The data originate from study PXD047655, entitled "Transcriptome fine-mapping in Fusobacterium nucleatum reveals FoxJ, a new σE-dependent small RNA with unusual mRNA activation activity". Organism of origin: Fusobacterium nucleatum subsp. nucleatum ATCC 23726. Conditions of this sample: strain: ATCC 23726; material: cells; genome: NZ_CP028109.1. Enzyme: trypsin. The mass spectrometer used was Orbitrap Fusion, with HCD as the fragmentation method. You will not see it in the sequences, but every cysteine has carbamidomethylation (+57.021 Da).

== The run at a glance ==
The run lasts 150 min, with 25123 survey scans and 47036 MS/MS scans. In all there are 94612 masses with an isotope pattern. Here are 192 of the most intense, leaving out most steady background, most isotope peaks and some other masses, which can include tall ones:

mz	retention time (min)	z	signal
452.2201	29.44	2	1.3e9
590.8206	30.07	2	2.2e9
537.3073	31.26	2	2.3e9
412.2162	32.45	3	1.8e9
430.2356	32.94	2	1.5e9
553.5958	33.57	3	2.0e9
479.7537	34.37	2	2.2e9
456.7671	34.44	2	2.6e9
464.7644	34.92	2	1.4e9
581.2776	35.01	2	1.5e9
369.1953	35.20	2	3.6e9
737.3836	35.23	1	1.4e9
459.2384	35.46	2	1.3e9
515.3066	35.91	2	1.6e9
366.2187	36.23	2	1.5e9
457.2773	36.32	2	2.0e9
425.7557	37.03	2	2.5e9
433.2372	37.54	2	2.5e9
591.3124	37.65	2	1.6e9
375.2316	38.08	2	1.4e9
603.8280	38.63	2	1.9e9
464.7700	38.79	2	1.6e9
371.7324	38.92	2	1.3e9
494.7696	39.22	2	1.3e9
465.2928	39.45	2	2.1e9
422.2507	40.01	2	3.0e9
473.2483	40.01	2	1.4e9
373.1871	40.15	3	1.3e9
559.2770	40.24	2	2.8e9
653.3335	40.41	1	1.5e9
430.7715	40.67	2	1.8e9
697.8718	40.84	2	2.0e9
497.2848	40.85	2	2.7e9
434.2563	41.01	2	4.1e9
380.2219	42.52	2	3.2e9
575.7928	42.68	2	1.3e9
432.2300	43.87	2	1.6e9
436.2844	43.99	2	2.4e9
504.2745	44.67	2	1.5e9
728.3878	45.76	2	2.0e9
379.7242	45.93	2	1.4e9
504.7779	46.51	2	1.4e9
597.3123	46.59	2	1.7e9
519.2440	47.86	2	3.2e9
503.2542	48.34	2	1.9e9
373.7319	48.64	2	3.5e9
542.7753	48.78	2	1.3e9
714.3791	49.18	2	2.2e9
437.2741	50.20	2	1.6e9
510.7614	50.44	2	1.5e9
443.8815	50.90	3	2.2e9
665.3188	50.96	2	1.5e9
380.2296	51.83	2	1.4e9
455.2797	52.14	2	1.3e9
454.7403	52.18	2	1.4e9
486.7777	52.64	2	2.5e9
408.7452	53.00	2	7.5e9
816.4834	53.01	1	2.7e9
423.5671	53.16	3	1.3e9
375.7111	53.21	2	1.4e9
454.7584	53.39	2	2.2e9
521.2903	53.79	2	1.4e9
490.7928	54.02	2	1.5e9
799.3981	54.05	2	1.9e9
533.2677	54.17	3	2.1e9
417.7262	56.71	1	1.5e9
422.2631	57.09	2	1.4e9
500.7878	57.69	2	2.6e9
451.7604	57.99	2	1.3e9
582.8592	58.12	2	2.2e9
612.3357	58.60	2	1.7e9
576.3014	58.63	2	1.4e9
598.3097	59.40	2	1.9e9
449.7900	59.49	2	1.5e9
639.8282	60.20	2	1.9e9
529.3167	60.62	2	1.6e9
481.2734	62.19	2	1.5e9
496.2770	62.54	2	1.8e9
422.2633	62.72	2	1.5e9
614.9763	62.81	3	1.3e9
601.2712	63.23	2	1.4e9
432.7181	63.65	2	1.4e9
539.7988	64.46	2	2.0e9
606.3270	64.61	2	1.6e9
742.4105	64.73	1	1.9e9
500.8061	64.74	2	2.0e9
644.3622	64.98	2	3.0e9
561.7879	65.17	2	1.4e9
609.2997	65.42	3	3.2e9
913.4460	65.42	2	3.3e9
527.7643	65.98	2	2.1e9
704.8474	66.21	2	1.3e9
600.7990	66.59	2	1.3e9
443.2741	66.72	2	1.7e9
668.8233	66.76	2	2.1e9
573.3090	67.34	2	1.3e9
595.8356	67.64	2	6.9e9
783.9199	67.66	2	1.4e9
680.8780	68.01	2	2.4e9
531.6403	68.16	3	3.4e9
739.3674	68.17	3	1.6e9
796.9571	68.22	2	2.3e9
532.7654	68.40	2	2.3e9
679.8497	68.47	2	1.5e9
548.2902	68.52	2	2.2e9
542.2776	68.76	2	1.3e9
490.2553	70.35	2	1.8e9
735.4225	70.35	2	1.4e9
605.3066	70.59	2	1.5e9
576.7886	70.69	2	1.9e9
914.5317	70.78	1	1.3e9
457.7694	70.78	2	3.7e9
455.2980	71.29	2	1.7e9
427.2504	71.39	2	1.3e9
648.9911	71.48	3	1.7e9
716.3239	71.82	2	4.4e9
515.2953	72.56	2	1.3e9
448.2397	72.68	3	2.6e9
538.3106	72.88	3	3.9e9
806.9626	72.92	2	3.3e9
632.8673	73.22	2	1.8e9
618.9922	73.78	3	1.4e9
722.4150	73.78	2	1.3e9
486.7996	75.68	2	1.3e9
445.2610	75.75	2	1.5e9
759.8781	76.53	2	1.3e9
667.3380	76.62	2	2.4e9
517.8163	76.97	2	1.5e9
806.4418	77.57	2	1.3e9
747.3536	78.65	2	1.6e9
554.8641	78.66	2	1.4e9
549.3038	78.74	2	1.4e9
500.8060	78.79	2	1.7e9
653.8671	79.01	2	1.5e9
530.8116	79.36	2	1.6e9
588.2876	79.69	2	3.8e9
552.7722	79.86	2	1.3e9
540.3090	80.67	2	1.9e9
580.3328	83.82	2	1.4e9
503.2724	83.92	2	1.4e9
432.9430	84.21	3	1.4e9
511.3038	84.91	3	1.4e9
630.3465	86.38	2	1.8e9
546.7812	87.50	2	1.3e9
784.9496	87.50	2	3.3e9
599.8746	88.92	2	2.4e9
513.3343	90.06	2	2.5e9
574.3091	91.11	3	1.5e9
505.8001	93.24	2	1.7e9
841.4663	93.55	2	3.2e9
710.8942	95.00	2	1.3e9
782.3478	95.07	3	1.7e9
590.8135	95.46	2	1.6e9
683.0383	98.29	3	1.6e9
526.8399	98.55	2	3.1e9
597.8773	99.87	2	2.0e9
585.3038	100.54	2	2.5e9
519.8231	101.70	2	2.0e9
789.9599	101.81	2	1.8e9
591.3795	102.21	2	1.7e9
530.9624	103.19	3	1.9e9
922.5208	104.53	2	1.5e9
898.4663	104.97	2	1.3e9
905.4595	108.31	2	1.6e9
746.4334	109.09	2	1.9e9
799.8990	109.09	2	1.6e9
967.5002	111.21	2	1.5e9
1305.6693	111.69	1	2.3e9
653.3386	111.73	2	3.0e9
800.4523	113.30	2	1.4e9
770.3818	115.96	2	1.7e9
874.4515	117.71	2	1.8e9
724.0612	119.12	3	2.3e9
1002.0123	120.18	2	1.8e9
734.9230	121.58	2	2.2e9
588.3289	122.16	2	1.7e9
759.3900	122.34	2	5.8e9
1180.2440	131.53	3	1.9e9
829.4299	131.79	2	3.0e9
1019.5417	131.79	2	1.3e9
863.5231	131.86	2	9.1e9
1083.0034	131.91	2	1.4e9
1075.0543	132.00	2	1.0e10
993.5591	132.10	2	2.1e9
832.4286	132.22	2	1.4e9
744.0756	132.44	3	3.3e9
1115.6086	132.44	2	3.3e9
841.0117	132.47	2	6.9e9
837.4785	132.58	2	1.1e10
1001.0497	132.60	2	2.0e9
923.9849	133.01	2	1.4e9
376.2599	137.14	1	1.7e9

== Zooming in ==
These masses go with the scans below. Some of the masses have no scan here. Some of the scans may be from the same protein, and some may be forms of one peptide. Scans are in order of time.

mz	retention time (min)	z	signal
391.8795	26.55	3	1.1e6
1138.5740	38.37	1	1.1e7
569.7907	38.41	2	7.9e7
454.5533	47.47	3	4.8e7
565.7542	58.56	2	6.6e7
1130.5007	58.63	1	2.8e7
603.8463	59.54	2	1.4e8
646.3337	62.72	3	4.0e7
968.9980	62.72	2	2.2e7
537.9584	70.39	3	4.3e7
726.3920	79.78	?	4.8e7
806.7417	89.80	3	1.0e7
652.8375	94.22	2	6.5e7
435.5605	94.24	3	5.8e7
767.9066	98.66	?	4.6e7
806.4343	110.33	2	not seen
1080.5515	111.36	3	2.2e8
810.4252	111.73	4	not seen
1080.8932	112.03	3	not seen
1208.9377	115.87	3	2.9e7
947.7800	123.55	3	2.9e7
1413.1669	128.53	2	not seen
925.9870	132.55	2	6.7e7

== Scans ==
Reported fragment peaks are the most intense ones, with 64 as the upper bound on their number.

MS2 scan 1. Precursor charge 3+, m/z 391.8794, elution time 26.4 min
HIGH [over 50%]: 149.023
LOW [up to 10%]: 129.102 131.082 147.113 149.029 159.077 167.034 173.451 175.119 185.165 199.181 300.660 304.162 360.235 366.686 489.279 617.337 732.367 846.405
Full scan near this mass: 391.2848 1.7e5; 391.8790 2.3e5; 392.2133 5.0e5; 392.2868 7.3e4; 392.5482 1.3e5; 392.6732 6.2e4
Peak identities: y1 +R (175.12), y3 +GK (360.24), y4 +E (489.28), y5 +Q (617.34), y6 +N[Deamidated] (732.37), y6^2+ (366.69), y8 +GG (846.41), y5-NH3^2+ (300.66), a2 (199.18)
What it could be: {"IITGGN[Deamidated]QEGKR": 0.90}

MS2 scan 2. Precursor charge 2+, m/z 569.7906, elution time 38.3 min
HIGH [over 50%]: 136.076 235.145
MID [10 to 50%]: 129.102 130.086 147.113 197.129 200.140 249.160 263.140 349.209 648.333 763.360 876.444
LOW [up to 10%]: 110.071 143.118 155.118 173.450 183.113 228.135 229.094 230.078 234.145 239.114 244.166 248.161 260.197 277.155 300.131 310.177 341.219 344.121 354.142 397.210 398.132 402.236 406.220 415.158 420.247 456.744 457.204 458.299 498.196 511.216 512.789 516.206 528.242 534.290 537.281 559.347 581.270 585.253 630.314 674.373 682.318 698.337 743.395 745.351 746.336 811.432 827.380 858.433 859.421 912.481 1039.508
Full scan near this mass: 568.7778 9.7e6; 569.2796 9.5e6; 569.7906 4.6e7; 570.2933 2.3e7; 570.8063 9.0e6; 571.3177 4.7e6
Peak identities: y1 +K (147.11), y2 +T (248.16), y3 +T (349.21), y4 +A (420.25), y5 +N (534.29), y6 +N (648.33), y7 +D (763.36), y8 +L (876.44), y9 +Y (1039.51), b2 +VY (263.14), y1-H2O (129.10), y1-NH3 (130.09), y4-H2O (402.24), y7-H2O (745.35), y7-NH3 (746.34), y8-H2O (858.43), y8-NH3 (859.42), a2 (235.15), internal NN (229.09), internal DN (230.08), internal YL-CO (249.16), internal YL (277.16), internal NNA (300.13), internal DNN (344.12), internal DNNA (415.16), internal LDNN (457.20), immonium Y (136.08)
What it could be: {"VYLDNNATTK": 0.99}
Another precursor seems to contribute: NLTHDTPTIK [z=2] - b2 (228.14), y2 (260.20), y4 (458.30), y5 (559.35), b5 (581.27), y6 (674.37), b6 (682.32), y7 (811.43), y8 (912.48)

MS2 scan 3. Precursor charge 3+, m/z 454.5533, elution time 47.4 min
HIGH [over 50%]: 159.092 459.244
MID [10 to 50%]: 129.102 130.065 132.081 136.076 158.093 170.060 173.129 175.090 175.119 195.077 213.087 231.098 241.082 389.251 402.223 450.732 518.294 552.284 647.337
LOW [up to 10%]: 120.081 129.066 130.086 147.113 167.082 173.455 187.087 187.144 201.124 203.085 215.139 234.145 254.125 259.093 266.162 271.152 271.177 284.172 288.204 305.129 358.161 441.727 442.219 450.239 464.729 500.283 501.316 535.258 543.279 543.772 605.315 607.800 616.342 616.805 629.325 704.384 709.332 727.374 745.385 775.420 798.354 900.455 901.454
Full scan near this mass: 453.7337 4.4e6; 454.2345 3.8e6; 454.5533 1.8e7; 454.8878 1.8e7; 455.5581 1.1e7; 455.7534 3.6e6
Peak identities: y1 +R (175.12), y2 +L (288.20), y3 +T (389.25), y4 +E (518.29), y5 +E (647.34), y6^2+ +R (402.22), y7^2+ +N (459.24), y8^2+ +W (552.28), y9^2+ +E (616.81), b2 +EE (259.09), b5^2+ +WNR (358.16), y1-NH3 (158.09), y2-NH3 (271.18), y4-H2O (500.28), y5-H2O (629.33), y7-NH3 (900.46), y7-H2O^2+ (450.24), y7-NH3^2+ (450.73), y8-H2O^2+ (543.28), y8-NH3^2+ (543.77), y9-H2O^2+ (607.80), b2-H2O (241.08), a2 (231.10), internal TL-CO (187.14), internal TL (215.14), internal NR (271.15), immonium W (159.09)
What it could be: {"EEWNREETLR": 0.99}

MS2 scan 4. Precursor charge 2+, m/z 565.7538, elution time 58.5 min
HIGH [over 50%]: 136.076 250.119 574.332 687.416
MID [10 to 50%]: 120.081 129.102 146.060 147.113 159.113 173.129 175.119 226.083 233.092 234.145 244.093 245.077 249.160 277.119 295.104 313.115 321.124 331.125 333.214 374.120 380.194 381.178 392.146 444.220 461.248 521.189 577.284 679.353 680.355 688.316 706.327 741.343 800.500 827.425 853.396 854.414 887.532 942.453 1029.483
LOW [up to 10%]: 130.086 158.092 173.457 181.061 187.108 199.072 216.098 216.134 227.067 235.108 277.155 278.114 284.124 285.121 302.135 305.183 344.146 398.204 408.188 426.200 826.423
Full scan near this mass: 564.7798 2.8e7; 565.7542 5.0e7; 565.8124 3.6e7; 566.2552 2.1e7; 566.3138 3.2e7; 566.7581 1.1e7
Peak identities: y1 +K (147.11), y2 +S (234.15), y3 +V (333.21), y5 +DE (577.28), y6 +E (706.33), y7 +F (853.40), b2 +NY (278.11), y1-H2O (129.10), y1-NH3 (130.09), y2-H2O (216.13), y6-H2O (688.32), a2 (250.12), internal DEV (344.15), internal EDE (374.12), internal FED (392.15), internal FEDE (521.19), immonium F (120.08), immonium Y (136.08)
What it could be: {"NYFEDEVSK": 0.99}
Another precursor seems to contribute: ENSILINTAR [z=2] - y1 (175.12), b2 (244.09), b3 (331.13), y4 (461.25), y5 (574.33), y6 (687.42), y7 (800.50), y8 (887.53)

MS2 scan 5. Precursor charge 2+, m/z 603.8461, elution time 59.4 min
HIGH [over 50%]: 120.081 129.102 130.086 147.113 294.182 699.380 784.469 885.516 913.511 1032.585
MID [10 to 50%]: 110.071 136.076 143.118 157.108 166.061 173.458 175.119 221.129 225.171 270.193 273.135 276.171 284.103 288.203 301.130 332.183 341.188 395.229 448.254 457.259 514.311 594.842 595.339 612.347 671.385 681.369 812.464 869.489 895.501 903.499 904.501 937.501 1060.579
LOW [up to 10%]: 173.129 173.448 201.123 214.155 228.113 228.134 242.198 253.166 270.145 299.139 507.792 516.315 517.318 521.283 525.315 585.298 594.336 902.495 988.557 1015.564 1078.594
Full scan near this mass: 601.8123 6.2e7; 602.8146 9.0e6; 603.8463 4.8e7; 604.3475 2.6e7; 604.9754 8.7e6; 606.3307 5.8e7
Peak identities: y1 +K (147.11), y2 +F (294.18), y3 +T (395.23), y9 (937.50), b2 +RL (270.19), b5 +PGT (525.32), b6 +S (612.35), b7 +S (699.38), b8 +I (812.46), b9 +T (913.51), b9^2+ (457.26), b10 +F (1060.58), y1-H2O (129.10), y1-NH3 (130.09), y2-H2O (276.17), b2-NH3 (253.17), b6-H2O (594.34), b7-H2O (681.37), b7-H2O^2+ (341.19), b9-H2O (895.50), b9-H2O^2+ (448.25), a2 (242.20), a7 (671.39), a8 (784.47), a9 (885.52), a10 (1032.59), prec-H2O^2+ (594.84), internal SI-CO (173.13), internal SI (201.12), immonium F (120.08), prec-H2O^2+ iso1 (595.34)
What it could be: {"RLPGTSSITFK": 0.99}

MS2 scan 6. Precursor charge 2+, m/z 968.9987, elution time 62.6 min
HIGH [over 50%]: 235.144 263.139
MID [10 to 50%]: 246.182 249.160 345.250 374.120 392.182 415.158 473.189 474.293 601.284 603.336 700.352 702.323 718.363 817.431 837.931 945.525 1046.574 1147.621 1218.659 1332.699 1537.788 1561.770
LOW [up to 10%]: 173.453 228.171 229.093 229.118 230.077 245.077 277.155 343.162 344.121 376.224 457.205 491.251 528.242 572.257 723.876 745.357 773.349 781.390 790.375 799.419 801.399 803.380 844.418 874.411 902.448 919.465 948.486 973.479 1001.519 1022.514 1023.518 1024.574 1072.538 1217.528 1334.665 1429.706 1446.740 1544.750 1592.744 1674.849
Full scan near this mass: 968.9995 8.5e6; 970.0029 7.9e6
Against scan 2, the neutral mass is about 798.42 Da heavier. The peaks in common include that scan's b2. Moved by the same mass: scan 2's y1 to 945.53 (y8 here), y2 to 1046.57 (y9 here), y3 to 1147.62 (y10 here), y4 to 1218.66 (y11 here), y5 to 1332.70 (y12 here).
Peak identities: y2 +VK (246.18), y3 +V (345.25), y4 +E (474.29), y5 +E (603.34), y6 +D (718.36), y7 +V (817.43), y8 +K (945.53), y9 +T (1046.57), y10 +T (1147.62), y11 +A (1218.66), y12 +N (1332.70), y13 +N (1446.74), y13^2+ (723.88), y14 +D (1561.77), y14^2+ (781.39), y15 +L (1674.85), y15^2+ (837.93), y16^2+ +Y (919.47), b2 +VY (263.14), b3 +L (376.22), b4 +D (491.25), b7 +NNA (790.38), b12 (1334.67), b14 +EE (1592.74), y2-H2O (228.17), y6-H2O (700.35), y7-H2O (799.42), y13-NH3 (1429.71), y14-NH3 (1544.75), b7-NH3 (773.35), a2 (235.14), internal NN (229.09), internal LD (229.12), internal DN (230.08), internal DE (245.08), internal YL-CO (249.16), internal YL (277.16), internal LDN (343.16), internal DNN (344.12), internal DEE (374.12), internal YLD (392.18), internal DNNA (415.16), internal LDNN (457.21), internal VDEE (473.19)
What it could be: {"VYLDNNATTKVDEEVVK": 0.99}

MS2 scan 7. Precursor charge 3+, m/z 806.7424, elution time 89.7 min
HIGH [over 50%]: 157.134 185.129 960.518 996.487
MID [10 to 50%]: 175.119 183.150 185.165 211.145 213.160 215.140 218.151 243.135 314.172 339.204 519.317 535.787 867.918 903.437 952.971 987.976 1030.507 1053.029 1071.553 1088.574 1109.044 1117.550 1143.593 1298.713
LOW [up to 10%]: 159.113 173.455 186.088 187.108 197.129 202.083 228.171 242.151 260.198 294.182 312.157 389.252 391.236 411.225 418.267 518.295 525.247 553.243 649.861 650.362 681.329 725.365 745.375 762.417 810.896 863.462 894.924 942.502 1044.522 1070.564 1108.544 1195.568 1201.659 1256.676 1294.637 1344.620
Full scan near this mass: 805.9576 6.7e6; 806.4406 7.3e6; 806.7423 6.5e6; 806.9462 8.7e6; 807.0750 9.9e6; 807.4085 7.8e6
Relative to scan 3, the neutral mass is about 1056.57 Da heavier. Shared peaks include scan 3's y1, y3 and y4.
Peak identities: y1 +R (175.12), y3 +TL (389.25), y4 +E (518.30), y10^2+ (681.33), y11^2+ +K (745.38), y12^2+ +M (810.90), y13^2+ +N (867.92), y14^2+ +A (903.44), y15^2+ +V (952.97), y16^2+ +S (996.49), y17^2+ +I (1053.03), y18^2+ +E (1117.55), b2 +AL (185.13), b3 +E (314.17), y10-NH3 (1344.62), y14-NH3^2+ (894.92), y16-NH3^2+ (987.98), y17-NH3^2+ (1044.52), y18-H2O^2+ (1108.54), y18-NH3^2+ (1109.04), a2 (157.13), internal SV-CO (159.11), internal AN (186.09), internal SV (187.11), internal TL-H2O (197.13), internal TL (215.14), internal LE (243.14)
What it could be: {"ALEISVANMKEEWNREETLR": 0.99}
Another precursor seems to contribute: ALEPIQPTGWTSIAK [z=2] - y2 (218.15), b4 (411.23), y4 (418.27), y5 (519.32), y7 (762.42), y8 (863.46), y9 (960.52), y10 (1088.57), y11 (1201.66), y12 (1298.71)

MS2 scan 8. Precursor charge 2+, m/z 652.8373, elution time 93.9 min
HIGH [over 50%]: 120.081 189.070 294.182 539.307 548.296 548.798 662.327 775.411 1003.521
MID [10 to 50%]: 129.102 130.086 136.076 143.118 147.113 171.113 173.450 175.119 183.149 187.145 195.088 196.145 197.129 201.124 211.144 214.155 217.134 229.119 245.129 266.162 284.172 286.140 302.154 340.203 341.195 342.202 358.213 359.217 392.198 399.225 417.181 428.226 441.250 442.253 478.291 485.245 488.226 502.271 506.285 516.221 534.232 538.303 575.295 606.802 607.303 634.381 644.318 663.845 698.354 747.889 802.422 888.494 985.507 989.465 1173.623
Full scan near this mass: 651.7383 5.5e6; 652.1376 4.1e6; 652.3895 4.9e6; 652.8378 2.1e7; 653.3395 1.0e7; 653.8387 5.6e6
Peak identities: y1 +K (147.11), y2 +H (284.17), y3 +G (341.20), y4 +S (428.23), y5 +F (575.30), y6 +S (662.33), y7 +L (775.41), y8 +L (888.49), y9 +D (1003.52), y11 +GI (1173.62), b2 +MG (189.07), b3 +I (302.15), b4 +D (417.18), y1-H2O (129.10), y1-NH3 (130.09), y2-H2O (266.16), y9-H2O (985.51), internal GID (286.14), internal IDL (342.20), internal GIDL (399.23), immonium F (120.08)
What it could be: {"MGIDLLSFSGHK": 0.99}

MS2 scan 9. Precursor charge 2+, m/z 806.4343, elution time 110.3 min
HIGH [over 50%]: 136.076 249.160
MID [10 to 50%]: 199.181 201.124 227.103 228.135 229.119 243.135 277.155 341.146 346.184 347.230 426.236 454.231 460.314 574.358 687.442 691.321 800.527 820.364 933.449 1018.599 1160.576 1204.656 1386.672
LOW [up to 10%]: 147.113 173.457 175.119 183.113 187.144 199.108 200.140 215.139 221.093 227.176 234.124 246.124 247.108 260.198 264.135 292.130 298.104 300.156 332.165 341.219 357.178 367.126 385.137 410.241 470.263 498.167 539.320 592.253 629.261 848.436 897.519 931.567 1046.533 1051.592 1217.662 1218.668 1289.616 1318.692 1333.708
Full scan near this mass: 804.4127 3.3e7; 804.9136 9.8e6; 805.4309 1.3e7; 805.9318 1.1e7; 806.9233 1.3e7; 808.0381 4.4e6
Peak identities: y1 +K (147.11), y2 +L (260.20), y3 +S (347.23), y4 +L (460.31), y5 +N (574.36), y6 +L (687.44), y7 +L (800.53), y8 +M (931.57), y9 +S (1018.60), y11 +GE (1204.66), y12 +E (1333.71), b2 +YL (277.16), a2 (249.16), internal LS-H2O (183.11), internal LL-CO (199.18), internal LN-CO (200.14), internal LS (201.12), internal LE-CO (215.14), internal LL (227.18), internal LN (228.14), internal LE (243.14), internal LEG (300.16), internal SML (332.17), internal LLN (341.22), immonium Y (136.08)
What it could be: {"YLEGESMLLNLSLK via the M+2 peak": 0.99}

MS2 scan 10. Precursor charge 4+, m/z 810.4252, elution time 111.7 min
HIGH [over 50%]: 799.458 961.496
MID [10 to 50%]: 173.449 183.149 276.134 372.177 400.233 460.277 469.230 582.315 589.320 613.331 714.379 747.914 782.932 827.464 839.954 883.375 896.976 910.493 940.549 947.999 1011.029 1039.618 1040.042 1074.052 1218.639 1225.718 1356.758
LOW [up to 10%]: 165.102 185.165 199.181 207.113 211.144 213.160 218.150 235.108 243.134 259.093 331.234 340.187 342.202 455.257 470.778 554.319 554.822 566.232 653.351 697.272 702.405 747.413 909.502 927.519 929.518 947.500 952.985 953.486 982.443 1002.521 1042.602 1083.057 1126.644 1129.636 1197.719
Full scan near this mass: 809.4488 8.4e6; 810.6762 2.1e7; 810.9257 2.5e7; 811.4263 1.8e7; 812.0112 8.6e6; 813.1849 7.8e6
Peak identities: y2 +AK (218.15), y3 +I (331.23), y4 +E (460.28), y5 +E (589.32), y6 +I (702.41), y7 +P (799.46), y7^2+ (400.23), y8 +Q (927.52), y11 +GSF (1218.64), b2 +VL (213.16), b5 +RED (613.33), b6 +T (714.38), b7 +I (827.46), b8 +L (940.55), b8^2+ (470.78), b9 +V (1039.62), b10 +S (1126.64), b11 +V (1225.72), b12 +M (1356.76), b13^2+ +H (747.41), b14^2+ +A (782.93), b15^2+ +N (839.95), b16^2+ +N (896.98), b17^2+ +E (961.50), b18^2+ +V (1011.03), b20^2+ +GS (1083.06), y8-H2O (909.50), y8-NH3 (910.49), y8-H2O^2+ (455.26), b10-H2O^2+ (554.82), b17-NH3^2+ (952.99), b18-NH3^2+ (1002.52), b20-H2O^2+ (1074.05), a2 (185.17), a11 (1197.72), internal PI-CO (183.15), internal SF-CO (207.11), internal PI (211.14), internal SF (235.11), internal IE (243.13), internal EE (259.09), internal FQ (276.13), internal PIE (340.19), internal IEE (372.18), internal PIEE (469.23), internal PIEEI (582.32), internal PIEEIA (653.35), b13^2+ iso1 (747.91), b17-NH3^2+ iso1 (953.49)
What it could be: {"VLREDTILVSVMHANNEVGSFQPIEEIAK": 0.99}

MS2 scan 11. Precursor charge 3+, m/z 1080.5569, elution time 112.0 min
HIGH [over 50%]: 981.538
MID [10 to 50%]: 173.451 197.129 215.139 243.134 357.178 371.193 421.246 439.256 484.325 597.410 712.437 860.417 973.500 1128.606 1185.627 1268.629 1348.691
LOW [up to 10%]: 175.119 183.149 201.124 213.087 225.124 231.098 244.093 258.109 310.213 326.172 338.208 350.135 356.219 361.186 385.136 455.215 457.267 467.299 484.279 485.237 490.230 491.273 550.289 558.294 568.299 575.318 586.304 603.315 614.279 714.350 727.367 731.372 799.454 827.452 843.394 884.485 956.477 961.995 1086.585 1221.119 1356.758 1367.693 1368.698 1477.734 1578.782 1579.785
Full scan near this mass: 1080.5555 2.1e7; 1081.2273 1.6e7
Peak identities: y7 (799.45), b7 (827.45), b12 (1356.76), b17^2+ (962.00), b22^2+ (1221.12), y2-NH3 (201.12)
What it could be: {"VLREDTILVSVMHANN[Deamidated]EVGSFQPIEEIAK": 0.15, "VLREDTILVSVMHAN[Deamidated]NEVGSFQPIEEIAK": 0.15}

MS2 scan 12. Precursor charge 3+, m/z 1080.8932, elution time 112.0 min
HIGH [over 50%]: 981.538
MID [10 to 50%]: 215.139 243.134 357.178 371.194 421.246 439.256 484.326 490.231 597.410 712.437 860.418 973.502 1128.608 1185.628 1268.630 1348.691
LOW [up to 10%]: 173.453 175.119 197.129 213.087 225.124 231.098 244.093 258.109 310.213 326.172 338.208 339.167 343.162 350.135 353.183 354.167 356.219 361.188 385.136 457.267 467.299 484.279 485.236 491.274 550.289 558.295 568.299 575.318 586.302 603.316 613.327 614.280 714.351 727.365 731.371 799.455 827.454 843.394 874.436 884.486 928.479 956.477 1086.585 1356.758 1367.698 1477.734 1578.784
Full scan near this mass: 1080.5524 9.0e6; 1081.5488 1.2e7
Peak identities: y1 +R (175.12), y5 (575.32), b2 +TI (215.14), b5 +EEI (586.30), b12 (1477.73), y5-NH3 (558.30), b2-H2O (197.13), b3-H2O (326.17), b5-H2O (568.30)
What it could be: {"TIEEIRETVYDQLLNYQKNVTDTVAER": 0.60}

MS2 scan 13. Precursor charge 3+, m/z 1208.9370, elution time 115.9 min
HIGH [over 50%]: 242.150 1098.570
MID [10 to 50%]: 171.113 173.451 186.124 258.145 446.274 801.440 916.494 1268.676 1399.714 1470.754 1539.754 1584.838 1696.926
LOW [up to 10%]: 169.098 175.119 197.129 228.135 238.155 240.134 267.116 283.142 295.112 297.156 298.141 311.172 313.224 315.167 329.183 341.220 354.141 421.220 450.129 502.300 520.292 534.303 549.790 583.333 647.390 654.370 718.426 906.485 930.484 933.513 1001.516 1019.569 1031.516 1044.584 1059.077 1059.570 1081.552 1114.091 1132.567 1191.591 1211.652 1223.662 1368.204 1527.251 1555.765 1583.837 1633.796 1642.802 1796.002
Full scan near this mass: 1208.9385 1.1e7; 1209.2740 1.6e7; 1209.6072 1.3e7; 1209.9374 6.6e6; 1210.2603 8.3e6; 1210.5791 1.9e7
Peak identities: y1 +R (175.12), y4 +GTL (446.27), y5 +H (583.33), y6 +A (654.37), y7 +F (801.44), y8 +E (930.48), y9 +A (1001.52), y10 +P (1098.57), y10^2+ (549.79), y11 +I (1211.65), y12 +G (1268.68), y13 +M (1399.71), y14 +A (1470.75), y15 +L (1583.84), y16 +L (1696.93), y17 +V (1796.00), y20^2+ +PSH (1059.08), y23^2+ +SLQ[Deamidated] (1223.66), y26^2+ +SSD (1368.20), y29^2+ +SAC (1527.25), y30^2+ +G (1555.77), y32^2+ +SS (1642.80), b2 +GI (171.11), b3 +A (242.15), b4 +V (341.22), y3-H2O^2+ (186.12), y10-NH3 (1081.55), y32-H2O^2+ (1633.80), a4 (313.22), internal PA (169.10), internal AVS-H2O (240.13), internal AVS (258.15), internal PAE (298.14), internal PSHV (421.22), internal CSSD (450.13), internal PSHVL (534.30), internal PSHVLL (647.39), y20^2+ iso1 (1059.57), y15 iso1 (1584.84)
What it could be: {"GIAVSSGSACSSDSLQ[Deamidated]PSHVLLAMGIPAEFAHGTLR": 0.85}

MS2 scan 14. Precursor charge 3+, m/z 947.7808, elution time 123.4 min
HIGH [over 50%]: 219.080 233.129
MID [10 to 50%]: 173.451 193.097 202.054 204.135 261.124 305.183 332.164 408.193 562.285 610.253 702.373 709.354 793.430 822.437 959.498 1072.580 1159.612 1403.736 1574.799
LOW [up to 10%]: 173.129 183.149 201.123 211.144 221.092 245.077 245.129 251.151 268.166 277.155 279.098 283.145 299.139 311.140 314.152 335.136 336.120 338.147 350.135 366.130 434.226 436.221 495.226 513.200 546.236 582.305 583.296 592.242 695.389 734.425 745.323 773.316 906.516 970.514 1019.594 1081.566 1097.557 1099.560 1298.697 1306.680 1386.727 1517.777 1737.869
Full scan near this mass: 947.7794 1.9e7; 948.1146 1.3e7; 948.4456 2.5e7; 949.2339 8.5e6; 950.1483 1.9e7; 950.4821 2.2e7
Peak identities: y2 +GK (204.14), y3 +T (305.18), y4 +E (434.23), y6 +GA (562.29), y7 +F (709.35), y8 +L (822.44), y9 +H (959.50), y10 +L (1072.58), y11 +S (1159.61), y12 +F (1306.68), y13 +P (1403.74), y13^2+ (702.37), y14 +N (1517.78), y15 +G (1574.80), y16 +Y (1737.87), b2 +AM[Oxidation] (219.08), b3 +L (332.16), b3-CH4SO (268.17), b3-H2O (314.15), internal SL-CO (173.13), internal LP-CO (183.15), internal YG-CO (193.10), internal SL (201.12), internal LP (211.14), internal YG (221.09), internal PY-CO (233.13), internal PF (245.13), internal LH (251.15), internal PY (261.12), internal DY (279.10), internal YF-CO (283.15), internal YF (311.14), internal YGN (335.14), internal FSD (350.14), internal SDY (366.13), internal PYF (408.19), internal PYFS (495.23), internal YFSD (513.20), internal PFSLH (582.31), internal PYFSD (610.25), internal PFSLHL (695.39), internal PYFSDY (773.32)
What it could be: {"AM[Oxidation]LPYFSDYYGNPFSLHLFGAETGK": 0.99}

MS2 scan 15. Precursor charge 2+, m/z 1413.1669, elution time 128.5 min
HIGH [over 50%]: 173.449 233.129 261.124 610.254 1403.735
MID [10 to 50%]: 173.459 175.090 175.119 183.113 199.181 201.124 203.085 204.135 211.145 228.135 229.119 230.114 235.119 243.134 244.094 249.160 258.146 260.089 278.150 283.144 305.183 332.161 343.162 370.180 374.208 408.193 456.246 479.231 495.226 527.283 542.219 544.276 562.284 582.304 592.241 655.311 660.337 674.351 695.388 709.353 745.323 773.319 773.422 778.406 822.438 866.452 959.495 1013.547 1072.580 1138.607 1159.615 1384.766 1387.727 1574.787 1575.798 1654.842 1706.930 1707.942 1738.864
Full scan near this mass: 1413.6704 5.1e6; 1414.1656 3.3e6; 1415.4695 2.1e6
Compared with scan 14, this peptide measures about 16.00 Da lighter. The peaks in common include that scan's y6, y7, y8, y9, y10, y11, y13 and y15. Shifted by that mass: that scan's b2 to 203.09.
Peak identities: y2 +GK (204.14), y3 +T (305.18), y6 +GAE (562.28), y7 +F (709.35), y8 +L (822.44), y9 +H (959.50), y10 +L (1072.58), y11 +S (1159.62), y13 +PF (1403.74), y15 +GN (1574.79), b2 +AM (203.09), y6-H2O (544.28), a2 (175.09), internal PFS (332.16), internal LPY (374.21), internal PYF (408.19), internal PYFS (495.23), internal PFSLH (582.30), internal PYFSD (610.25), internal PFSLHL (695.39), internal PYFSDY (773.32), y15 iso1 (1575.80)
What it could be: {"AMLPYFSDYYGNPFSLHLFGAETGK": 0.90}

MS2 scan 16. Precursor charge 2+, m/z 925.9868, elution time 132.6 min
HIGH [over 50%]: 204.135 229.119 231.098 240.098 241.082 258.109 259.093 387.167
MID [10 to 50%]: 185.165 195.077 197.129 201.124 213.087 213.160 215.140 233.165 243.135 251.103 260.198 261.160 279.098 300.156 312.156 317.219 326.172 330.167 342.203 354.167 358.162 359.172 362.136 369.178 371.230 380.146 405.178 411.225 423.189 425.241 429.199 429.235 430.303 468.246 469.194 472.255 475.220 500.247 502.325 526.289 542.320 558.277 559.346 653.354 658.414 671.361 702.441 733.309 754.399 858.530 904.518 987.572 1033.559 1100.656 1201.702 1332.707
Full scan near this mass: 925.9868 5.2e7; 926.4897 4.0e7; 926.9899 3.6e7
Peak identities: y2 +GK (204.14), y3 +I (317.22), y4 +I (430.30), y5 +E (559.35), y6 +V (658.41), y8 +SL (858.53), y9 +E (987.57), y10 +I (1100.66), y11 +T (1201.70), b2 +EE (259.09), y5-NH3 (542.32), b2-H2O (241.08), b3-H2O (354.17), b4-H2O (469.19), b6-H2O (733.31), a2 (231.10), internal IES-H2O (312.16), internal IES (330.17), internal LVE (342.20), internal EID (358.16), internal DYT-H2O (362.14), internal DYT (380.15), internal ESLV (429.24)
What it could be: {"EEIDYTIESLVEIIGK": 0.99}
Another precursor seems to contribute: EQFIADLEAMTVLELK [z=2] - b2 (258.11), y2 (260.20), b3 (405.18), y4 (502.33), y6 (702.44), y8 (904.52), y9 (1033.56), y12 (1332.71)

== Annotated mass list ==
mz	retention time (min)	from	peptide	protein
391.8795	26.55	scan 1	IITGGN[Deamidated]QEGKR	nifS
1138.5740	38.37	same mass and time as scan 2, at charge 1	VYLDNNATTK	nifS
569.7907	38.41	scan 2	VYLDNNATTK	nifS
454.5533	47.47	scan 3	EEWNREETLR	nifS
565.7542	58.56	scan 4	NYFEDEVSK	nifS
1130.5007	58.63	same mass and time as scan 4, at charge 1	NYFEDEVSK	nifS
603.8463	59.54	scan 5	RLPGTSSITFK	nifS
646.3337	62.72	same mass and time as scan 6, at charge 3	VYLDNNATTKVDEEVVK	nifS
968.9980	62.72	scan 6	VYLDNNATTKVDEEVVK	nifS
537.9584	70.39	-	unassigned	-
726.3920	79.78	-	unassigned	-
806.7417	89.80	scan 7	ALEISVANMKEEWNREETLR	nifS
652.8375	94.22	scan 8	MGIDLLSFSGHK	nifS
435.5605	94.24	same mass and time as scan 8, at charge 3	MGIDLLSFSGHK	nifS
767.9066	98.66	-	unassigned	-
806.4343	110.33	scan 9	YLEGESMLLNLSLK via the M+2 peak	nifS
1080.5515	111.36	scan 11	VLREDTILVSVMHANN[Deamidated]EVGSFQPIEEIAK (only a guess)	nifS, if the peptide is right
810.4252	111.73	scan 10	VLREDTILVSVMHANNEVGSFQPIEEIAK	nifS
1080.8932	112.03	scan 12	TIEEIRETVYDQLLNYQKNVTDTVAER (uncertain)	-
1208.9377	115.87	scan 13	GIAVSSGSACSSDSLQ[Deamidated]PSHVLLAMGIPAEFAHGTLR	nifS
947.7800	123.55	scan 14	AM[Oxidation]LPYFSDYYGNPFSLHLFGAETGK	nifS
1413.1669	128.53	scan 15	AMLPYFSDYYGNPFSLHLFGAETGK	nifS
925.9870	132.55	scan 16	EEIDYTIESLVEIIGK	nifS

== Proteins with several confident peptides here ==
- Scans 1, 2, 3, 4, 5, 6, 7, 8, 9, 10, 13, 14, 15 and 16: 13 peptides of Cysteine desulfurase (nifS, D5RE20). These scans cover residues 3-44, 135-163, 190-201, 222-232, 248-276, 290-350 and 360-375 of its 397 residues. Scan 11 may belong here too.